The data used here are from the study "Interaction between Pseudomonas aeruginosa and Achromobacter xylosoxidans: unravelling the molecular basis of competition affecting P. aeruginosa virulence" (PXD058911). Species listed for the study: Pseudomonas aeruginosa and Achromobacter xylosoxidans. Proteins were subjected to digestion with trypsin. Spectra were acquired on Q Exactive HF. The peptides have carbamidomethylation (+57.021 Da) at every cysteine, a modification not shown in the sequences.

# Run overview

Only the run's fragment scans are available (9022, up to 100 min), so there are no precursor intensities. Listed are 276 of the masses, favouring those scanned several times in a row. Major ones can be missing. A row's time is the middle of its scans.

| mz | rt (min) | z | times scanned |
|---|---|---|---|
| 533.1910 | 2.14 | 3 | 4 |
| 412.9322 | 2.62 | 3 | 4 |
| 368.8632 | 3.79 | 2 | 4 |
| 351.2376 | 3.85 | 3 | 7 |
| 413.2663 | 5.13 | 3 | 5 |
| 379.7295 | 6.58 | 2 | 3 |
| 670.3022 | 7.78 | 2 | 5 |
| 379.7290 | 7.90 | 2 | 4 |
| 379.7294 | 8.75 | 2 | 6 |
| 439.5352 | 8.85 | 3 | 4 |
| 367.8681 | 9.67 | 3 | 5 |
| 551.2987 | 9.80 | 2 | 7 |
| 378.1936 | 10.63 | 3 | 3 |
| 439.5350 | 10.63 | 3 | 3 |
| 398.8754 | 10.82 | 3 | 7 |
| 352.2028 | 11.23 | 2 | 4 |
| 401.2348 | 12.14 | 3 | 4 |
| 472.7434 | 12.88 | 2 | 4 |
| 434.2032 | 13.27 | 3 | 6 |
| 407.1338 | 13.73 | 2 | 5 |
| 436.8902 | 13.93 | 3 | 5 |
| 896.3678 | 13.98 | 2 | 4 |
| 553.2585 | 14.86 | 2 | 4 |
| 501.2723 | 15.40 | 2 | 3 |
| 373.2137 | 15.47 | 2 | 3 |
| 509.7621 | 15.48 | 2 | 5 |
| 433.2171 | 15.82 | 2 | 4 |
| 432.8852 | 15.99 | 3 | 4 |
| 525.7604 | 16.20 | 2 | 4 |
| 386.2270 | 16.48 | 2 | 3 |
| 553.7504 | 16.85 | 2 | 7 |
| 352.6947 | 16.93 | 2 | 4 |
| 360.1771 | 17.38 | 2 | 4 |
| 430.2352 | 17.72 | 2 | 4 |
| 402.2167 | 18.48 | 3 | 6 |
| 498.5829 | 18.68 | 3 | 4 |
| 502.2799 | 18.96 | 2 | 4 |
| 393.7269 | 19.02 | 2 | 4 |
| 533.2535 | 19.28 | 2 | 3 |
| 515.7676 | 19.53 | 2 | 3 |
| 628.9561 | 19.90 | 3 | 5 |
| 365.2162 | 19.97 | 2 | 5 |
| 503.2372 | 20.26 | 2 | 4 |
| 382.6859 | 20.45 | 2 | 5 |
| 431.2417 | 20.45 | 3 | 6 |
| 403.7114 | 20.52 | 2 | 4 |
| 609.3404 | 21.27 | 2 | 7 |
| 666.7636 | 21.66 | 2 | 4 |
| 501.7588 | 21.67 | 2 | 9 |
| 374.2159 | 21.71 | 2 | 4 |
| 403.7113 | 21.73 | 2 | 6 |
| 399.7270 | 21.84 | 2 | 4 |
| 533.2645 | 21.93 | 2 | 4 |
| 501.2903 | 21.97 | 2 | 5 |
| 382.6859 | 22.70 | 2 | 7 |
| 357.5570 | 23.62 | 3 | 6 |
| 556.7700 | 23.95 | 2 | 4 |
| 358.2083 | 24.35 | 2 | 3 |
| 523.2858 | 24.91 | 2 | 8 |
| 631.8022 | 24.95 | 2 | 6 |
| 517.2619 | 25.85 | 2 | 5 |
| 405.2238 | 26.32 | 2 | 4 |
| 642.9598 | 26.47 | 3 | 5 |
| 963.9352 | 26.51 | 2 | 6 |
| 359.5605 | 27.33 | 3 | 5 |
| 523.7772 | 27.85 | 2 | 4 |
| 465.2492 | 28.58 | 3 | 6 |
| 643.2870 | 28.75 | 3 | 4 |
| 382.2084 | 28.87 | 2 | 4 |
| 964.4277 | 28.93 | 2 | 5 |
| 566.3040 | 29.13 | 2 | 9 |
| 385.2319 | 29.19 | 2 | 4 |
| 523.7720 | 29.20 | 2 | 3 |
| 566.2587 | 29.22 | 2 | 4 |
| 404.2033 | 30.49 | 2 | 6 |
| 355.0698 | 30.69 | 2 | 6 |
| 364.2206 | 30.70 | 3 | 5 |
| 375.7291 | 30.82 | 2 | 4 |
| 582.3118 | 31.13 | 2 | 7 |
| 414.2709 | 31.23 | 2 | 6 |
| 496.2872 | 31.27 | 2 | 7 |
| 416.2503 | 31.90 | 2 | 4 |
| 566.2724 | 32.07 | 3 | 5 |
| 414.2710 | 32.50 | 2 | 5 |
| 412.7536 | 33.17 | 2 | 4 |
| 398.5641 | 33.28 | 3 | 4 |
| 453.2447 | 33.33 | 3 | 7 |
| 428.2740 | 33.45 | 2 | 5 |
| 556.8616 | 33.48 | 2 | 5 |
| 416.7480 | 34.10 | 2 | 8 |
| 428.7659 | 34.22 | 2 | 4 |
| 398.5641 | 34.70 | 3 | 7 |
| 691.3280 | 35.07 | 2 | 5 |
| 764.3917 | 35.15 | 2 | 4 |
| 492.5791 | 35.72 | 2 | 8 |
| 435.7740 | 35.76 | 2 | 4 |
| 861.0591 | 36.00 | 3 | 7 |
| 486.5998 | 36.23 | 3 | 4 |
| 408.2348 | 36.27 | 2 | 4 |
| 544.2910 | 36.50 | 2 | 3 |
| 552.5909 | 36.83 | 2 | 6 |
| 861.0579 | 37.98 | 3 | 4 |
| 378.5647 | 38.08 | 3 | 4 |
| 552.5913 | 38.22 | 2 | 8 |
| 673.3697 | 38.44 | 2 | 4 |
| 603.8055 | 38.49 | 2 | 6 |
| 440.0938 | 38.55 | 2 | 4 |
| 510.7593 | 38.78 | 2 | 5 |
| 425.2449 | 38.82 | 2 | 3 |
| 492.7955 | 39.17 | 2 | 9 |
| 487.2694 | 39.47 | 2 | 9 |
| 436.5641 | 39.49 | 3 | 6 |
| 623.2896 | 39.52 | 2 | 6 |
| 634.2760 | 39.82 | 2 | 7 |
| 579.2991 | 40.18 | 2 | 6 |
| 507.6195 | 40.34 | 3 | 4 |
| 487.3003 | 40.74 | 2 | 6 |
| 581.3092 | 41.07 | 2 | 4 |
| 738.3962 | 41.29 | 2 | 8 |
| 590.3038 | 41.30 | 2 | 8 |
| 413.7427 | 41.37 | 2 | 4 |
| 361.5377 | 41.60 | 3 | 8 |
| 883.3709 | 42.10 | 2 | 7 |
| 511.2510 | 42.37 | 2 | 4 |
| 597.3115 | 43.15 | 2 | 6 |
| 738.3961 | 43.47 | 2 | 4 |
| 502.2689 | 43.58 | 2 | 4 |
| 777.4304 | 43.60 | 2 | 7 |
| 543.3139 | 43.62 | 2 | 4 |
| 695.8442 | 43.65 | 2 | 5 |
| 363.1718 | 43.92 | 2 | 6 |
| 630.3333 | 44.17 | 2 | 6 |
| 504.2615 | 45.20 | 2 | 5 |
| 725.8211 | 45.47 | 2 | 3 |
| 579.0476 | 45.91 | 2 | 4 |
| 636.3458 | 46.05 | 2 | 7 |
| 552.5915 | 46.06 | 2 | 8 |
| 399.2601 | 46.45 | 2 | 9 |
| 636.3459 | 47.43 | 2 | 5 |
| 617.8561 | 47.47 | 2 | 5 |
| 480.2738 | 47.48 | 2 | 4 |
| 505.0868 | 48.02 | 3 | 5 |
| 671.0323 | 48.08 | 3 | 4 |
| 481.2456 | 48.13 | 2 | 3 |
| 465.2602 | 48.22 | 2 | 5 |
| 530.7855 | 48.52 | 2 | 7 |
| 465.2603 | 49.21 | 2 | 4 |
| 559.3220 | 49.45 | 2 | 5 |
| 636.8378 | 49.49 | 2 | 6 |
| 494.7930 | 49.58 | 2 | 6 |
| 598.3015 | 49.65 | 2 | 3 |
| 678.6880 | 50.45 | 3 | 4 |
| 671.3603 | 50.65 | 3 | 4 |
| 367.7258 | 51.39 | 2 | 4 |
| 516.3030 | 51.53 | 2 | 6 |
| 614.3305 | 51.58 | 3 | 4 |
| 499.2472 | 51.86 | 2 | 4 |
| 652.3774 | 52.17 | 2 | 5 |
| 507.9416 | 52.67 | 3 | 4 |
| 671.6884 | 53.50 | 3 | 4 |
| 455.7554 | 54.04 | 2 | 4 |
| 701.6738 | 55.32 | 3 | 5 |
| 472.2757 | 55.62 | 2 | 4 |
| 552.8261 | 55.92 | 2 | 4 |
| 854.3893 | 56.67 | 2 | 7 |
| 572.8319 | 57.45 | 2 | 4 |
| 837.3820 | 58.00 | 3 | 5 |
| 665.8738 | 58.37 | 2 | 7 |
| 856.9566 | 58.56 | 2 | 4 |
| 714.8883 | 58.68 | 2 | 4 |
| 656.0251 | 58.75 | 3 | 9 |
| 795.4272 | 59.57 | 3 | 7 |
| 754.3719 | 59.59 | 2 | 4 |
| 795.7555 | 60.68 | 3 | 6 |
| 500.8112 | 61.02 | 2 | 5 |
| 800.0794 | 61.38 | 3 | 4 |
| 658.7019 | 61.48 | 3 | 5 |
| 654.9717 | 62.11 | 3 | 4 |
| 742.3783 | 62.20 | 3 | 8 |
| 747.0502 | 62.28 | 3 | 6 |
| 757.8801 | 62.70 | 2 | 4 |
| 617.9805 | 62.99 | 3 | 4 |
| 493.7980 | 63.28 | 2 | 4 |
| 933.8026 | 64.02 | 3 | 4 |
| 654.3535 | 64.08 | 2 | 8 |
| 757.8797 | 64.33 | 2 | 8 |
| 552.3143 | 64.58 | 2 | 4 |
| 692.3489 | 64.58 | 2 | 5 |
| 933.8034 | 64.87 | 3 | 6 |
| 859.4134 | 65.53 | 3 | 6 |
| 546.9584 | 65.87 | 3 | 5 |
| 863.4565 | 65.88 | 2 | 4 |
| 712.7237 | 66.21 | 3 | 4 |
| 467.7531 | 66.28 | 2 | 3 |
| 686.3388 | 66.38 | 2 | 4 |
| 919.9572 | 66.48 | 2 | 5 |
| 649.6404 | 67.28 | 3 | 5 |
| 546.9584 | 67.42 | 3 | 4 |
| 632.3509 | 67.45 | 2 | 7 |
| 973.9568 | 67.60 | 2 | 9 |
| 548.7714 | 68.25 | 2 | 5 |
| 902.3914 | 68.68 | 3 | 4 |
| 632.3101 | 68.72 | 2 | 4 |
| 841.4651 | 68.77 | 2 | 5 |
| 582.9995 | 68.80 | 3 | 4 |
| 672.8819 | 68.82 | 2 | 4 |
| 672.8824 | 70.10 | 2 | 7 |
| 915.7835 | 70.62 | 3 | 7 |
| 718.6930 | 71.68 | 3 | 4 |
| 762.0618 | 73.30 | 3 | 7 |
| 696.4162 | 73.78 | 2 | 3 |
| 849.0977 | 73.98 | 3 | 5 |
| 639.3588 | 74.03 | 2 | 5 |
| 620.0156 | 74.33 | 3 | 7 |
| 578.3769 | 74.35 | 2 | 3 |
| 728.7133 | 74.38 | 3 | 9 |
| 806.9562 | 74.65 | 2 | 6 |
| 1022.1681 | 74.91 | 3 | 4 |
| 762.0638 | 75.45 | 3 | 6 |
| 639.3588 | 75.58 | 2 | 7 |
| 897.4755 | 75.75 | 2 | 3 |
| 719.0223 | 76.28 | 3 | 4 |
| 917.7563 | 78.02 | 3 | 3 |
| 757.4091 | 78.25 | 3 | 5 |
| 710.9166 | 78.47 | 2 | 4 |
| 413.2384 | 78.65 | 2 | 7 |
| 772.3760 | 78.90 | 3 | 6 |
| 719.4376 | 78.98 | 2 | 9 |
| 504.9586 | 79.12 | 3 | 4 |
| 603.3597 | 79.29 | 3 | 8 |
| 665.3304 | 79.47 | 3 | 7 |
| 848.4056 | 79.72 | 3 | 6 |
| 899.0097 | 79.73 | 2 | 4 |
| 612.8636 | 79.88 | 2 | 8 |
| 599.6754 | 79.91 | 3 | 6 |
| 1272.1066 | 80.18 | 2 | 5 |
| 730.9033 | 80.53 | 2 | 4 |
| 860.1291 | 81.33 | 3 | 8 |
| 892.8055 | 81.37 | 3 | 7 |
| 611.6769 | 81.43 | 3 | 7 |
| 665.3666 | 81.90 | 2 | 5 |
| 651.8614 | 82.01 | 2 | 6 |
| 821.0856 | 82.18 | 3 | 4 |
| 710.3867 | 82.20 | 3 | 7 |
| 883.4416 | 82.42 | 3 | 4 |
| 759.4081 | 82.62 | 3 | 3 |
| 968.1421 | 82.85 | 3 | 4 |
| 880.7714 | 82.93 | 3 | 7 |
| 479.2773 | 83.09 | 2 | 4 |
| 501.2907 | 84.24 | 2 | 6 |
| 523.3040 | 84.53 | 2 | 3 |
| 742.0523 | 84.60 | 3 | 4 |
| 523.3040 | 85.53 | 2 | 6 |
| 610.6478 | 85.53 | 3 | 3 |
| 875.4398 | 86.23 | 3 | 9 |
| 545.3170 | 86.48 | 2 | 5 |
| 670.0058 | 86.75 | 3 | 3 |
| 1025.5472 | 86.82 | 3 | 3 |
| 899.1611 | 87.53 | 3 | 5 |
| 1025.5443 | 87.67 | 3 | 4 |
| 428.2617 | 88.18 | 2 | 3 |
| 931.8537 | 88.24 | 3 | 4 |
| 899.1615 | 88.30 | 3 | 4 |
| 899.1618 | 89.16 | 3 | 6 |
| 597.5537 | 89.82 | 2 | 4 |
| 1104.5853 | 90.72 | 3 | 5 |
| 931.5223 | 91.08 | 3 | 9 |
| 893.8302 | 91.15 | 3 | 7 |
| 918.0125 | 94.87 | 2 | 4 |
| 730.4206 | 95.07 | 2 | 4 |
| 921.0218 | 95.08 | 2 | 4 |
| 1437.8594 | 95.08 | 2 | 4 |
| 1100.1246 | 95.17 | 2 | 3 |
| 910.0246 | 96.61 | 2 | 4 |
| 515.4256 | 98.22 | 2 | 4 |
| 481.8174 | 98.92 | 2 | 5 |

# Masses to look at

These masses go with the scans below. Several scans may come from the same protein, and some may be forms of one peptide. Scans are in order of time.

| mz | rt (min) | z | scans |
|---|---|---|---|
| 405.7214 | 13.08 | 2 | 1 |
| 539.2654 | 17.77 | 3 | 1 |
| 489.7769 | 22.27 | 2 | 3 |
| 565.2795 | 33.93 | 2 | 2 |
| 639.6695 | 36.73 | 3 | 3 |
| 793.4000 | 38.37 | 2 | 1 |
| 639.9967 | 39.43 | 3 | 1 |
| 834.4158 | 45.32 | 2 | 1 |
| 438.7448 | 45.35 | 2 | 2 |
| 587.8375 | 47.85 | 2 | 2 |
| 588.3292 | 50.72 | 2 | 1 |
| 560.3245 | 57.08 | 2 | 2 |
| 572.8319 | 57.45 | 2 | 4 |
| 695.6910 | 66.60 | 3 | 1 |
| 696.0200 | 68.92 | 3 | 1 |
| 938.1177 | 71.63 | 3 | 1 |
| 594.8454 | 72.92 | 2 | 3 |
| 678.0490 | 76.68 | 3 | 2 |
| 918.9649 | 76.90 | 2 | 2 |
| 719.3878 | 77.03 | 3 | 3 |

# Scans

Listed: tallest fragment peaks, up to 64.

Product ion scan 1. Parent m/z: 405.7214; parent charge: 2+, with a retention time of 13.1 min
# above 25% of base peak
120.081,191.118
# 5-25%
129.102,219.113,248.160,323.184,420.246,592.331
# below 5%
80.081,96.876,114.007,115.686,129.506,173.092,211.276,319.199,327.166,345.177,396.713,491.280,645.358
Putative peptide: FATATATK [high]
Source protein: A-type flagellar hook-associated protein 2 (fliD, O33421, Pseudomonas aeruginosa)
Fragment assignments:
m/z 120.081: imm F
m/z 191.118: a2
m/z 592.331: y6
m/z 219.113: b2
m/z 248.160: y2
m/z 129.102: y1-H2O
m/z 323.184: y7-H2O²⁺
m/z 420.246: y4
m/z 396.713: parent-H2O²⁺
m/z 491.280: y5
m/z 319.199: y3
m/z 645.358: y7-H2O
m/z 173.092: internal AT
m/z 345.177: internal ATAT

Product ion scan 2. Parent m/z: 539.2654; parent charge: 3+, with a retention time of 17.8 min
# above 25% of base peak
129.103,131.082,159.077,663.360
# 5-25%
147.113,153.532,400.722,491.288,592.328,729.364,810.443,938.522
Putative peptide: SASTSDEKFATATATK [fairly high]
Source protein: A-type flagellar hook-associated protein 2 (fliD, O33421, Pseudomonas aeruginosa)
Fragment assignments:
m/z 131.082: a2
m/z 159.077: b2
m/z 663.360: y7
m/z 129.103: y1-H2O
m/z 810.443: y8
m/z 938.522: y9
m/z 729.364: y14²⁺
m/z 592.328: y6
m/z 147.113: y1
m/z 491.288: y5

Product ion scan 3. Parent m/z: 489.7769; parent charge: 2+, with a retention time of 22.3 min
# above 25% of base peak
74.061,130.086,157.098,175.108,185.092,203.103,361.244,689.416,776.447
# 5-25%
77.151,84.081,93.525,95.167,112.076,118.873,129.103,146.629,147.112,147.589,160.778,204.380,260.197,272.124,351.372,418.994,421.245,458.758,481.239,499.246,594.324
Putative peptide: TTSGGTLTIK [fairly high]
Source protein: A-type flagellar hook-associated protein 2 (fliD, O33421, Pseudomonas aeruginosa)
Fragment assignments:
m/z 175.108: a2
m/z 130.086: y1-NH3
m/z 776.447: y8
m/z 203.103: b2
m/z 689.416: y7
m/z 361.244: y3
m/z 74.061: a1
m/z 185.092: b2-H2O
m/z 129.103: y1-H2O
m/z 147.112: y1
m/z 272.124: b3-H2O
m/z 84.081: imm K-NH3
m/z 260.197: y2

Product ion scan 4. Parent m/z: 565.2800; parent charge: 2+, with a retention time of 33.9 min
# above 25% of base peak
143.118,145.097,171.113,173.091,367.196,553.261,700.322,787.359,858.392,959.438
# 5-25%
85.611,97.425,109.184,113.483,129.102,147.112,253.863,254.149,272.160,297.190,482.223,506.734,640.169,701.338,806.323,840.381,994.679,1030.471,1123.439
Putative peptide: VATASFADGYK [high]
Source protein: A-type flagellar hook-associated protein 2 (fliD, O33421, Pseudomonas aeruginosa)
Fragment assignments:
m/z 143.118: a2
m/z 171.113: b2
m/z 787.359: y7
m/z 367.196: y3
m/z 858.392: y8
m/z 145.097: internal AT-CO
m/z 173.091: internal AT
m/z 553.261: y5
m/z 700.322: y6
m/z 959.438: y9
m/z 147.112: y1
m/z 254.149: b3-H2O
m/z 482.223: y4
m/z 506.734: y10-H2O²⁺
m/z 1030.471: y10
m/z 272.160: b3
m/z 129.102: y1-H2O
m/z 840.381: y8-H2O

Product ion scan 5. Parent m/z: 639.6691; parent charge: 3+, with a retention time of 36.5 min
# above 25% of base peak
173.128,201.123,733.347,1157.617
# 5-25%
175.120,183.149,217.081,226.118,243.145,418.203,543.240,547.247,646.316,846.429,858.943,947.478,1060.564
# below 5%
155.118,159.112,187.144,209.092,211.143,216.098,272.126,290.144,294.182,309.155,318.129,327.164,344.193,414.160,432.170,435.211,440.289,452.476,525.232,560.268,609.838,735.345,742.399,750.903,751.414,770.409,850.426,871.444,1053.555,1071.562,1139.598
Putative peptide: TVTDTNKPITISVEQDR [high]
Source protein: A-type flagellar hook-associated protein 2 (fliD, O33421, Pseudomonas aeruginosa)
Fragment assignments:
m/z 173.128: a2
m/z 1157.617: y10
m/z 733.347: y6
m/z 201.123: b2
m/z 547.247: y4
m/z 646.316: y5
m/z 947.478: y8
m/z 858.943: y15²⁺
m/z 846.429: y7
m/z 418.203: y3
m/z 175.120: y1
m/z 217.081: internal TD
m/z 243.145: internal NK
m/z 1060.564: y9
m/z 183.149: internal PI-CO
m/z 318.129: internal TDT
m/z 432.170: internal TDTN
m/z 1053.555: b10-H2O
m/z 850.426: y15-NH3²⁺
m/z 1139.598: y10-H2O
m/z 1071.562: b10
m/z 216.098: internal TN
m/z 290.144: y2
m/z 750.903: y13²⁺
m/z 344.193: internal TNK
m/z 742.399: y13-NH3²⁺
m/z 440.289: internal KPIT
m/z 211.143: internal PI

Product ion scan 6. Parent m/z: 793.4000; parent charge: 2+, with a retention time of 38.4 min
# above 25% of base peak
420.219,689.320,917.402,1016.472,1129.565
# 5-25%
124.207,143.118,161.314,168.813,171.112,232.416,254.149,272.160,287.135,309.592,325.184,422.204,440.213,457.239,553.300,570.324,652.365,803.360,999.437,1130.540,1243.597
Putative peptide: GITANIVNNPGDGTSR [high]
Source protein: A-type flagellar hook-associated protein 2 (fliD, O33421, Pseudomonas aeruginosa)
Fragment assignments:
m/z 1016.472: y10
m/z 689.320: y7
m/z 917.402: y9
m/z 420.219: y4
m/z 1129.565: y11
m/z 803.360: y8
m/z 1243.597: y12
m/z 440.213: b5-NH3
m/z 254.149: b3-H2O
m/z 570.324: b6
m/z 553.300: b6-NH3
m/z 272.160: b3
m/z 457.239: b5
m/z 143.118: a2
m/z 325.184: b4-H2O
m/z 171.112: b2
m/z 652.365: b7-NH3
m/z 999.437: y10-NH3
m/z 287.135: internal TAN

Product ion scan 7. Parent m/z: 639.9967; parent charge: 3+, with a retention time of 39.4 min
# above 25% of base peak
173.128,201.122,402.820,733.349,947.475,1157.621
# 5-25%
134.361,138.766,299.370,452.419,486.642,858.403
Against scan 5, this peptide measures about 0.98 Da heavier. Shared peaks include that scan's b2, y6, y8 and y10.
Putative peptide: TVTDTN[Deamidated]KPITISVEQDR [medium]; TVTDTNKPITISVEQDR with an M+1 precursor [very low]
The 1 Da shift has two readings: isotope or deamidation.
Source protein: A-type flagellar hook-associated protein 2 (fliD, O33421, Pseudomonas aeruginosa)
Fragment assignments, taking the likeliest candidate:
m/z 173.128: a2
m/z 1157.621: y10
m/z 733.349: y6
m/z 947.475: y8
m/z 201.122: b2

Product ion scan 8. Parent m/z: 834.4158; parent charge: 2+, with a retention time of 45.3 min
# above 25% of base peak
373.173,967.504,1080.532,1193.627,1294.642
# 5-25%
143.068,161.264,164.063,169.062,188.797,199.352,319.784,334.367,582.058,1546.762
Putative peptide: ANSTTINGYNSGLDIK [low]
Source protein: A-type flagellar hook-associated protein 2 (fliD, O33421, Pseudomonas aeruginosa), if the peptide is right
Fragment assignments:
m/z 1080.532: y10
m/z 1193.627: y11
m/z 1294.642: y12
m/z 373.173: internal SGLD
m/z 169.062: b2-NH3

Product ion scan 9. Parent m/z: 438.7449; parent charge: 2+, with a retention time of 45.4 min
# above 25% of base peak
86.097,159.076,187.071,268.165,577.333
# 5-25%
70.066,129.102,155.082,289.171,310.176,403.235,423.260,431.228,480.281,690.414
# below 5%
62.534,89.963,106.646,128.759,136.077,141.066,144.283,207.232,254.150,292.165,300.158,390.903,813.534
Putative peptide: DALPGIYK [high]
Source protein: A-type flagellar hook-associated protein 2 (fliD, O33421, Pseudomonas aeruginosa)
Fragment assignments:
m/z 86.097: imm L/I
m/z 577.333: y5
m/z 187.071: b2
m/z 159.076: a2
m/z 268.165: internal LPG
m/z 310.176: y2
m/z 289.171: y5²⁺
m/z 155.082: internal PG
m/z 480.281: y4
m/z 70.066: imm P
m/z 129.102: y1-H2O
m/z 431.228: internal PGIY
m/z 423.260: y3
m/z 690.414: y6
m/z 292.165: y2-H2O
m/z 136.077: imm Y
m/z 300.158: b3

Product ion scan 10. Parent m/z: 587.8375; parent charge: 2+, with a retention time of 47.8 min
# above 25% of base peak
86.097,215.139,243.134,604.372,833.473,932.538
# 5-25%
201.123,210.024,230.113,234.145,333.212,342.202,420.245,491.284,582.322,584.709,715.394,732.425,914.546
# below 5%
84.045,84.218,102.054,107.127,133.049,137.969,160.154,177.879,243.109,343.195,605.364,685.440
Putative peptide: LEVTQLASVSK [high]
Source protein: A-type flagellar hook-associated protein 2 (fliD, O33421, Pseudomonas aeruginosa)
Fragment assignments:
m/z 243.134: b2
m/z 215.139: a2
m/z 833.473: y8
m/z 86.097: imm L/I
m/z 932.538: y9
m/z 604.372: y6
m/z 420.245: y4
m/z 491.284: y5
m/z 732.425: y7
m/z 234.145: y2
m/z 342.202: b3
m/z 201.123: internal VT
m/z 333.212: y3
m/z 715.394: y7-NH3
m/z 230.113: internal TQ
m/z 343.195: internal TQL
m/z 84.045: imm E-H2O
m/z 102.054: imm E

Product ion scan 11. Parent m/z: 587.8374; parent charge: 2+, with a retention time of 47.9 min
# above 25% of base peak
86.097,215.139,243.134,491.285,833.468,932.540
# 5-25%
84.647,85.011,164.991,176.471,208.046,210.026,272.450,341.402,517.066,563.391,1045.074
The same precursor as scan 10 and at about the same time. Recurring here: that scan's b2, y5, y8 and y9.
Putative peptide: LEVTQLASVSK [fairly high]
Source protein: A-type flagellar hook-associated protein 2 (fliD, O33421, Pseudomonas aeruginosa)
Fragment assignments:
m/z 243.134: b2
m/z 215.139: a2
m/z 86.097: imm L/I
m/z 932.540: y9
m/z 833.468: y8
m/z 491.285: y5

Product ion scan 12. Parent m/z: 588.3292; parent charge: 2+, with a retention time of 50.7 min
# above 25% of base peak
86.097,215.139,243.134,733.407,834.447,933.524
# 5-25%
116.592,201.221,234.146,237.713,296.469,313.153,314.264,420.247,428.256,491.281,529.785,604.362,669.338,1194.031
Relative to scan 10, the neutral mass is about 0.98 Da heavier. Shared peaks include that scan's b2, y2, y4, y5 and y6. Moved by the same mass: scan 10's y7 to 733.407, y8 to 834.447, y9 to 933.524.
Putative peptide: LEVTQ[Deamidated]LASVSK [high]
Source protein: A-type flagellar hook-associated protein 2 (fliD, O33421, Pseudomonas aeruginosa)
Fragment assignments:
m/z 243.134: b2
m/z 215.139: a2
m/z 834.447: y8
m/z 86.097: imm L/I
m/z 933.524: y9
m/z 733.407: y7
m/z 491.281: y5
m/z 604.362: y6
m/z 420.247: y4
m/z 234.146: y2

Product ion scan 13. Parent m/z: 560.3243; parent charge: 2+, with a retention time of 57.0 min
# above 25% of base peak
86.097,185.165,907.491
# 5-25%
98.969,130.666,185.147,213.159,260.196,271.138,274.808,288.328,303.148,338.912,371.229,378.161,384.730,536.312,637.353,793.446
Putative peptide: VINGVTFELK [high]
Source protein: A-type flagellar hook-associated protein 2 (fliD, O33421, Pseudomonas aeruginosa)
Fragment assignments:
m/z 185.165: a2
m/z 86.097: imm L/I
m/z 907.491: y8
m/z 213.159: b2
m/z 637.353: y5
m/z 793.446: y7
m/z 536.312: y4
m/z 260.196: y2
m/z 371.229: y3-H2O
m/z 271.138: internal NGV

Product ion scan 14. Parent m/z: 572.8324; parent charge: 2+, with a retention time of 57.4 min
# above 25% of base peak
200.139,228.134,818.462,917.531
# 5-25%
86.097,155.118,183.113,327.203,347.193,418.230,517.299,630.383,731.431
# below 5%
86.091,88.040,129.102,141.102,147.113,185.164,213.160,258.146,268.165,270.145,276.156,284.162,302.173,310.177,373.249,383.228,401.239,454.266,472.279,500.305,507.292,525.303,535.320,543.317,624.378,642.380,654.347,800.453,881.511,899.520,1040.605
Putative peptide: NIVSTLVAAEK [high]
Source protein: A-type flagellar hook-associated protein 2 (fliD, O33421, Pseudomonas aeruginosa)
Fragment assignments:
m/z 200.139: a2
m/z 917.531: y9
m/z 228.134: b2
m/z 818.462: y8
m/z 86.097: imm L/I
m/z 418.230: y4
m/z 327.203: b3
m/z 517.299: y5
m/z 731.431: y7
m/z 347.193: y3
m/z 630.383: y6
m/z 401.239: internal IVST
m/z 284.162: internal STL-H2O
m/z 147.113: y1
m/z 185.164: internal IV-CO
m/z 276.156: y2
m/z 258.146: y2-H2O
m/z 899.520: y9-H2O
m/z 213.160: internal IV
m/z 129.102: y1-H2O
m/z 310.177: b3-NH3
m/z 800.453: y8-H2O
m/z 302.173: internal STL

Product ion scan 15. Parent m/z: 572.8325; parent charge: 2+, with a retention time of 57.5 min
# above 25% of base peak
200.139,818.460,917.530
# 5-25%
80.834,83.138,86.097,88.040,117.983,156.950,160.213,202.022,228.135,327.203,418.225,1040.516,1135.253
The same precursor as scan 14 and at about the same time. Shared peaks include that scan's b2, b3, y4, y8 and y9.
Putative peptide: NIVSTLVAAEK [fairly high]
Source protein: A-type flagellar hook-associated protein 2 (fliD, O33421, Pseudomonas aeruginosa)
Fragment assignments:
m/z 200.139: a2
m/z 818.460: y8
m/z 917.530: y9
m/z 228.135: b2
m/z 86.097: imm L/I
m/z 418.225: y4
m/z 327.203: b3

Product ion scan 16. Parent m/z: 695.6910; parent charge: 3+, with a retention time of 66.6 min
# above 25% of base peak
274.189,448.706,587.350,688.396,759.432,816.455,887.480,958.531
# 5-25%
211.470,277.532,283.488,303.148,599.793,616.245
Putative peptide: QGADDAGVTVNVAAGATLAEVR [fairly high]
Source protein: A-type flagellar hook-associated protein 2 (fliD, O33421, Pseudomonas aeruginosa)
Fragment assignments:
m/z 958.531: y10
m/z 887.480: y9
m/z 816.455: y8
m/z 587.350: y5
m/z 688.396: y6
m/z 759.432: y7
m/z 274.189: y2

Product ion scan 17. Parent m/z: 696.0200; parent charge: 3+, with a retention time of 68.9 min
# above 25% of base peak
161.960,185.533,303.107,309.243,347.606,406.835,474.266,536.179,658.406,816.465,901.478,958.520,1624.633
Putative peptide: QGADDAGVTVN[Deamidated]VAAGATLAEVR [very low]; Q[Deamidated]GADDAGVTVNVAAGATLAEVR [very low]; QGADDAGVTVNVAAGATLAEVR with an M+1 precursor [very low]
The 1 Da shift has two readings: isotope or deamidation.
Source protein: A-type flagellar hook-associated protein 2 (fliD, O33421, Pseudomonas aeruginosa), if the peptide is right
Fragment assignments, taking the likeliest candidate:
m/z 958.520: y10
m/z 816.465: y8
m/z 474.266: y4

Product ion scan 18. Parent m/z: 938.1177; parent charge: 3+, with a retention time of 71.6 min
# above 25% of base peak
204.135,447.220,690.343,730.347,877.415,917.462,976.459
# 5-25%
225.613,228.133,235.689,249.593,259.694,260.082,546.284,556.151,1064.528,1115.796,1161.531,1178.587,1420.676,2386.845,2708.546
Putative peptide: DSGAGKDVFVQGSSGLENFNIGSVGADGK [fairly high]
Source protein: A-type flagellar hook-associated protein 2 (fliD, O33421, Pseudomonas aeruginosa)
Fragment assignments:
m/z 690.343: y8
m/z 447.220: y5
m/z 917.462: y10
m/z 204.135: y2
m/z 877.415: b9
m/z 976.459: b10
m/z 730.347: b8
m/z 1178.587: y12
m/z 546.284: y6
m/z 1064.528: y11
m/z 1161.531: b12
m/z 228.133: internal VQ

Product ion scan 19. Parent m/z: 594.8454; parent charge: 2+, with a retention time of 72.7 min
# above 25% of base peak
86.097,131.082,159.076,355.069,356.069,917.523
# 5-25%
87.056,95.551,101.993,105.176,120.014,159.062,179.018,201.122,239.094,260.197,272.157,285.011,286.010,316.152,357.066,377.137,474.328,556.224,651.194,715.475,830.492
Putative peptide: SAISDLQTILK [high]
Source protein: A-type flagellar hook-associated protein 2 (fliD, O33421, Pseudomonas aeruginosa)
Fragment assignments:
m/z 86.097: imm L/I
m/z 917.523: y8
m/z 131.082: a2
m/z 159.076: b2
m/z 830.492: y7
m/z 715.475: y6
m/z 474.328: y4
m/z 316.152: internal ISD
m/z 272.157: b3
m/z 260.197: y2
m/z 201.122: internal IS

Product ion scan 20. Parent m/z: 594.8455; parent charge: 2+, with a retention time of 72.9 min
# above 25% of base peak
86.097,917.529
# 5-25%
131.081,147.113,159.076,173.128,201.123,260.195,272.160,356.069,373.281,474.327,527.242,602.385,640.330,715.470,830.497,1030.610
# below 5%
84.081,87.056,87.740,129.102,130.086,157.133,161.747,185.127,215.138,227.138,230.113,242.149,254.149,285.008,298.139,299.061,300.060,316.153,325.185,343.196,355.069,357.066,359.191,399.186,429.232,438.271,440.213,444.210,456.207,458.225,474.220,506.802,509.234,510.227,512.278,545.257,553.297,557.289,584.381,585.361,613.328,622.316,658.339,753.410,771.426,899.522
Same precursor as scan 19 and at about the same time. The peaks in common include scan 19's b2, b3, y2, y4, y6, y7 and y8.
Putative peptide: SAISDLQTILK [high]
Source protein: A-type flagellar hook-associated protein 2 (fliD, O33421, Pseudomonas aeruginosa)
Fragment assignments:
m/z 86.097: imm L/I
m/z 917.529: y8
m/z 159.076: b2
m/z 131.081: a2
m/z 830.497: y7
m/z 715.470: y6
m/z 1030.610: y9
m/z 474.327: y4
m/z 201.123: internal IS
m/z 272.160: b3
m/z 260.195: y2
m/z 602.385: y5
m/z 147.113: y1
m/z 173.128: internal IS-CO
m/z 373.281: y3
m/z 157.133: internal AI-CO
m/z 316.153: internal ISD
m/z 129.102: y1-H2O
m/z 899.522: y8-H2O
m/z 130.086: y1-NH3
m/z 585.361: y5-NH3
m/z 325.185: internal LQT-H2O
m/z 298.139: internal ISD-H2O
m/z 456.207: b5-H2O
m/z 506.802: y9-H2O²⁺
m/z 230.113: internal QT
m/z 458.225: internal DLQT
m/z 429.232: internal ISDL
m/z 343.196: internal LQT
m/z 242.149: internal LQ
m/z 359.191: b4
m/z 444.210: internal SDLQ
m/z 474.220: b5
m/z 84.081: imm K-NH3
m/z 584.381: y5-H2O
m/z 215.138: internal TI
m/z 254.149: b3-H2O
m/z 185.127: internal AI

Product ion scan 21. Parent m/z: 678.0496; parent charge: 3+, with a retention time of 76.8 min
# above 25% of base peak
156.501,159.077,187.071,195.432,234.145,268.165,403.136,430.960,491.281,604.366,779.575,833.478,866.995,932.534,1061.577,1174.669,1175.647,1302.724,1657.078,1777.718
Relative to scan 10, this peptide measures about 857.47 Da heavier. The peaks in common include scan 10's y2, y5, y6, y8 and y9.
Putative peptide: DALPGIYKLEVTQLASVSK [high]
Source protein: A-type flagellar hook-associated protein 2 (fliD, O33421, Pseudomonas aeruginosa)
Fragment assignments:
m/z 187.071: b2
m/z 866.995: y16²⁺
m/z 833.478: y8
m/z 932.534: y9
m/z 491.281: y5
m/z 159.077: a2
m/z 1061.577: y10
m/z 268.165: internal LPG
m/z 1174.669: y11
m/z 234.145: y2
m/z 604.366: y6

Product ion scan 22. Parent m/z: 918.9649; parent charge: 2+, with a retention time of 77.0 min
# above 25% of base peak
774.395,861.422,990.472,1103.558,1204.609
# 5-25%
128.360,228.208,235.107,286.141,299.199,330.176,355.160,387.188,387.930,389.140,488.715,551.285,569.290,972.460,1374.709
Putative peptide: FSIDGLTLESPTNTVDK [fairly high]
Source protein: A-type flagellar hook-associated protein 2 (fliD, O33421, Pseudomonas aeruginosa)
Fragment assignments:
m/z 1204.609: y11
m/z 990.472: y9
m/z 861.422: y8
m/z 774.395: y7
m/z 1103.558: y10
m/z 1374.709: y13
m/z 972.460: y9-H2O
m/z 286.141: internal IDG
m/z 387.188: internal DGLT
m/z 235.107: b2
m/z 330.176: b3-H2O

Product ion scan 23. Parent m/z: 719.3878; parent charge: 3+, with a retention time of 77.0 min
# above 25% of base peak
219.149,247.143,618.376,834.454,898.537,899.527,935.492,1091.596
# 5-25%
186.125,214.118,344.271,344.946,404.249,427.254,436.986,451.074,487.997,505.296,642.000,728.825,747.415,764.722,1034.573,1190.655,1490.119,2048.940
Putative peptide: FVEAYN[Deamidated]KLVGVTSELTGVTK [medium]; FVEAYNKLVGVTSELTGVTK with an M+1 precursor [very low]
The 1 Da shift has two readings: isotope or deamidation.
Source protein: A-type flagellar hook-associated protein 2 (fliD, O33421, Pseudomonas aeruginosa)
Fragment assignments, taking the likeliest candidate:
m/z 219.149: a2
m/z 1091.596: y11
m/z 935.492: y9
m/z 247.143: b2
m/z 618.376: y6
m/z 834.454: y8
m/z 505.296: y5
m/z 1190.655: y12
m/z 1034.573: y10
m/z 747.415: y7
m/z 404.249: y4

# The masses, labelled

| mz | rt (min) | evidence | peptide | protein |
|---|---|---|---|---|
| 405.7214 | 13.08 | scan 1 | FATATATK | fliD |
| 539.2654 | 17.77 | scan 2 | SASTSDEKFATATATK | fliD |
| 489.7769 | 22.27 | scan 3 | TTSGGTLTIK | fliD |
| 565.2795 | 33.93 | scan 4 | VATASFADGYK | fliD |
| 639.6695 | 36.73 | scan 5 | TVTDTNKPITISVEQDR | fliD |
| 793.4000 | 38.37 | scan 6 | GITANIVNNPGDGTSR | fliD |
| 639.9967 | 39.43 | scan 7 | TVTDTN[Deamidated]KPITISVEQDR (uncertain) | fliD |
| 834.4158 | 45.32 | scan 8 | ANSTTINGYNSGLDIK (uncertain) | fliD, if the peptide is right |
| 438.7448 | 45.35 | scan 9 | DALPGIYK | fliD |
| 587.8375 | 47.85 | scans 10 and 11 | LEVTQLASVSK | fliD |
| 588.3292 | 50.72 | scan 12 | LEVTQ[Deamidated]LASVSK | fliD |
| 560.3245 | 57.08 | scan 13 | VINGVTFELK | fliD |
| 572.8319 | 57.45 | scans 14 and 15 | NIVSTLVAAEK | fliD |
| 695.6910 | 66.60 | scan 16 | QGADDAGVTVNVAAGATLAEVR | fliD |
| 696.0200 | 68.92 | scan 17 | QGADDAGVTVN[Deamidated]VAAGATLAEVR (only a guess) | fliD, if the peptide is right |
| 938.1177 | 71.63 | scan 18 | DSGAGKDVFVQGSSGLENFNIGSVGADGK | fliD |
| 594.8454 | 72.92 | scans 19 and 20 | SAISDLQTILK | fliD |
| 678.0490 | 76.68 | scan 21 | DALPGIYKLEVTQLASVSK | fliD |
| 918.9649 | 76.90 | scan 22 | FSIDGLTLESPTNTVDK | fliD |
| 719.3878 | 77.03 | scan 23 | FVEAYN[Deamidated]KLVGVTSELTGVTK (uncertain) | fliD |

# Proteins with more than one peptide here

- Scans 1, 2, 3, 4, 5, 6, 7, 9, 10, 11, 12, 13, 14, 15, 16, 18, 19, 20, 21, 22 and 23: 16 peptides of A-type flagellar hook-associated protein 2 (fliD, O33421, Pseudomonas aeruginosa). These scans cover residues 18-28, 54-64, 76-153, 164-179, 186-214, 239-282 and 292-311 of its 478 residues. Scans 8 and 17 may belong here too.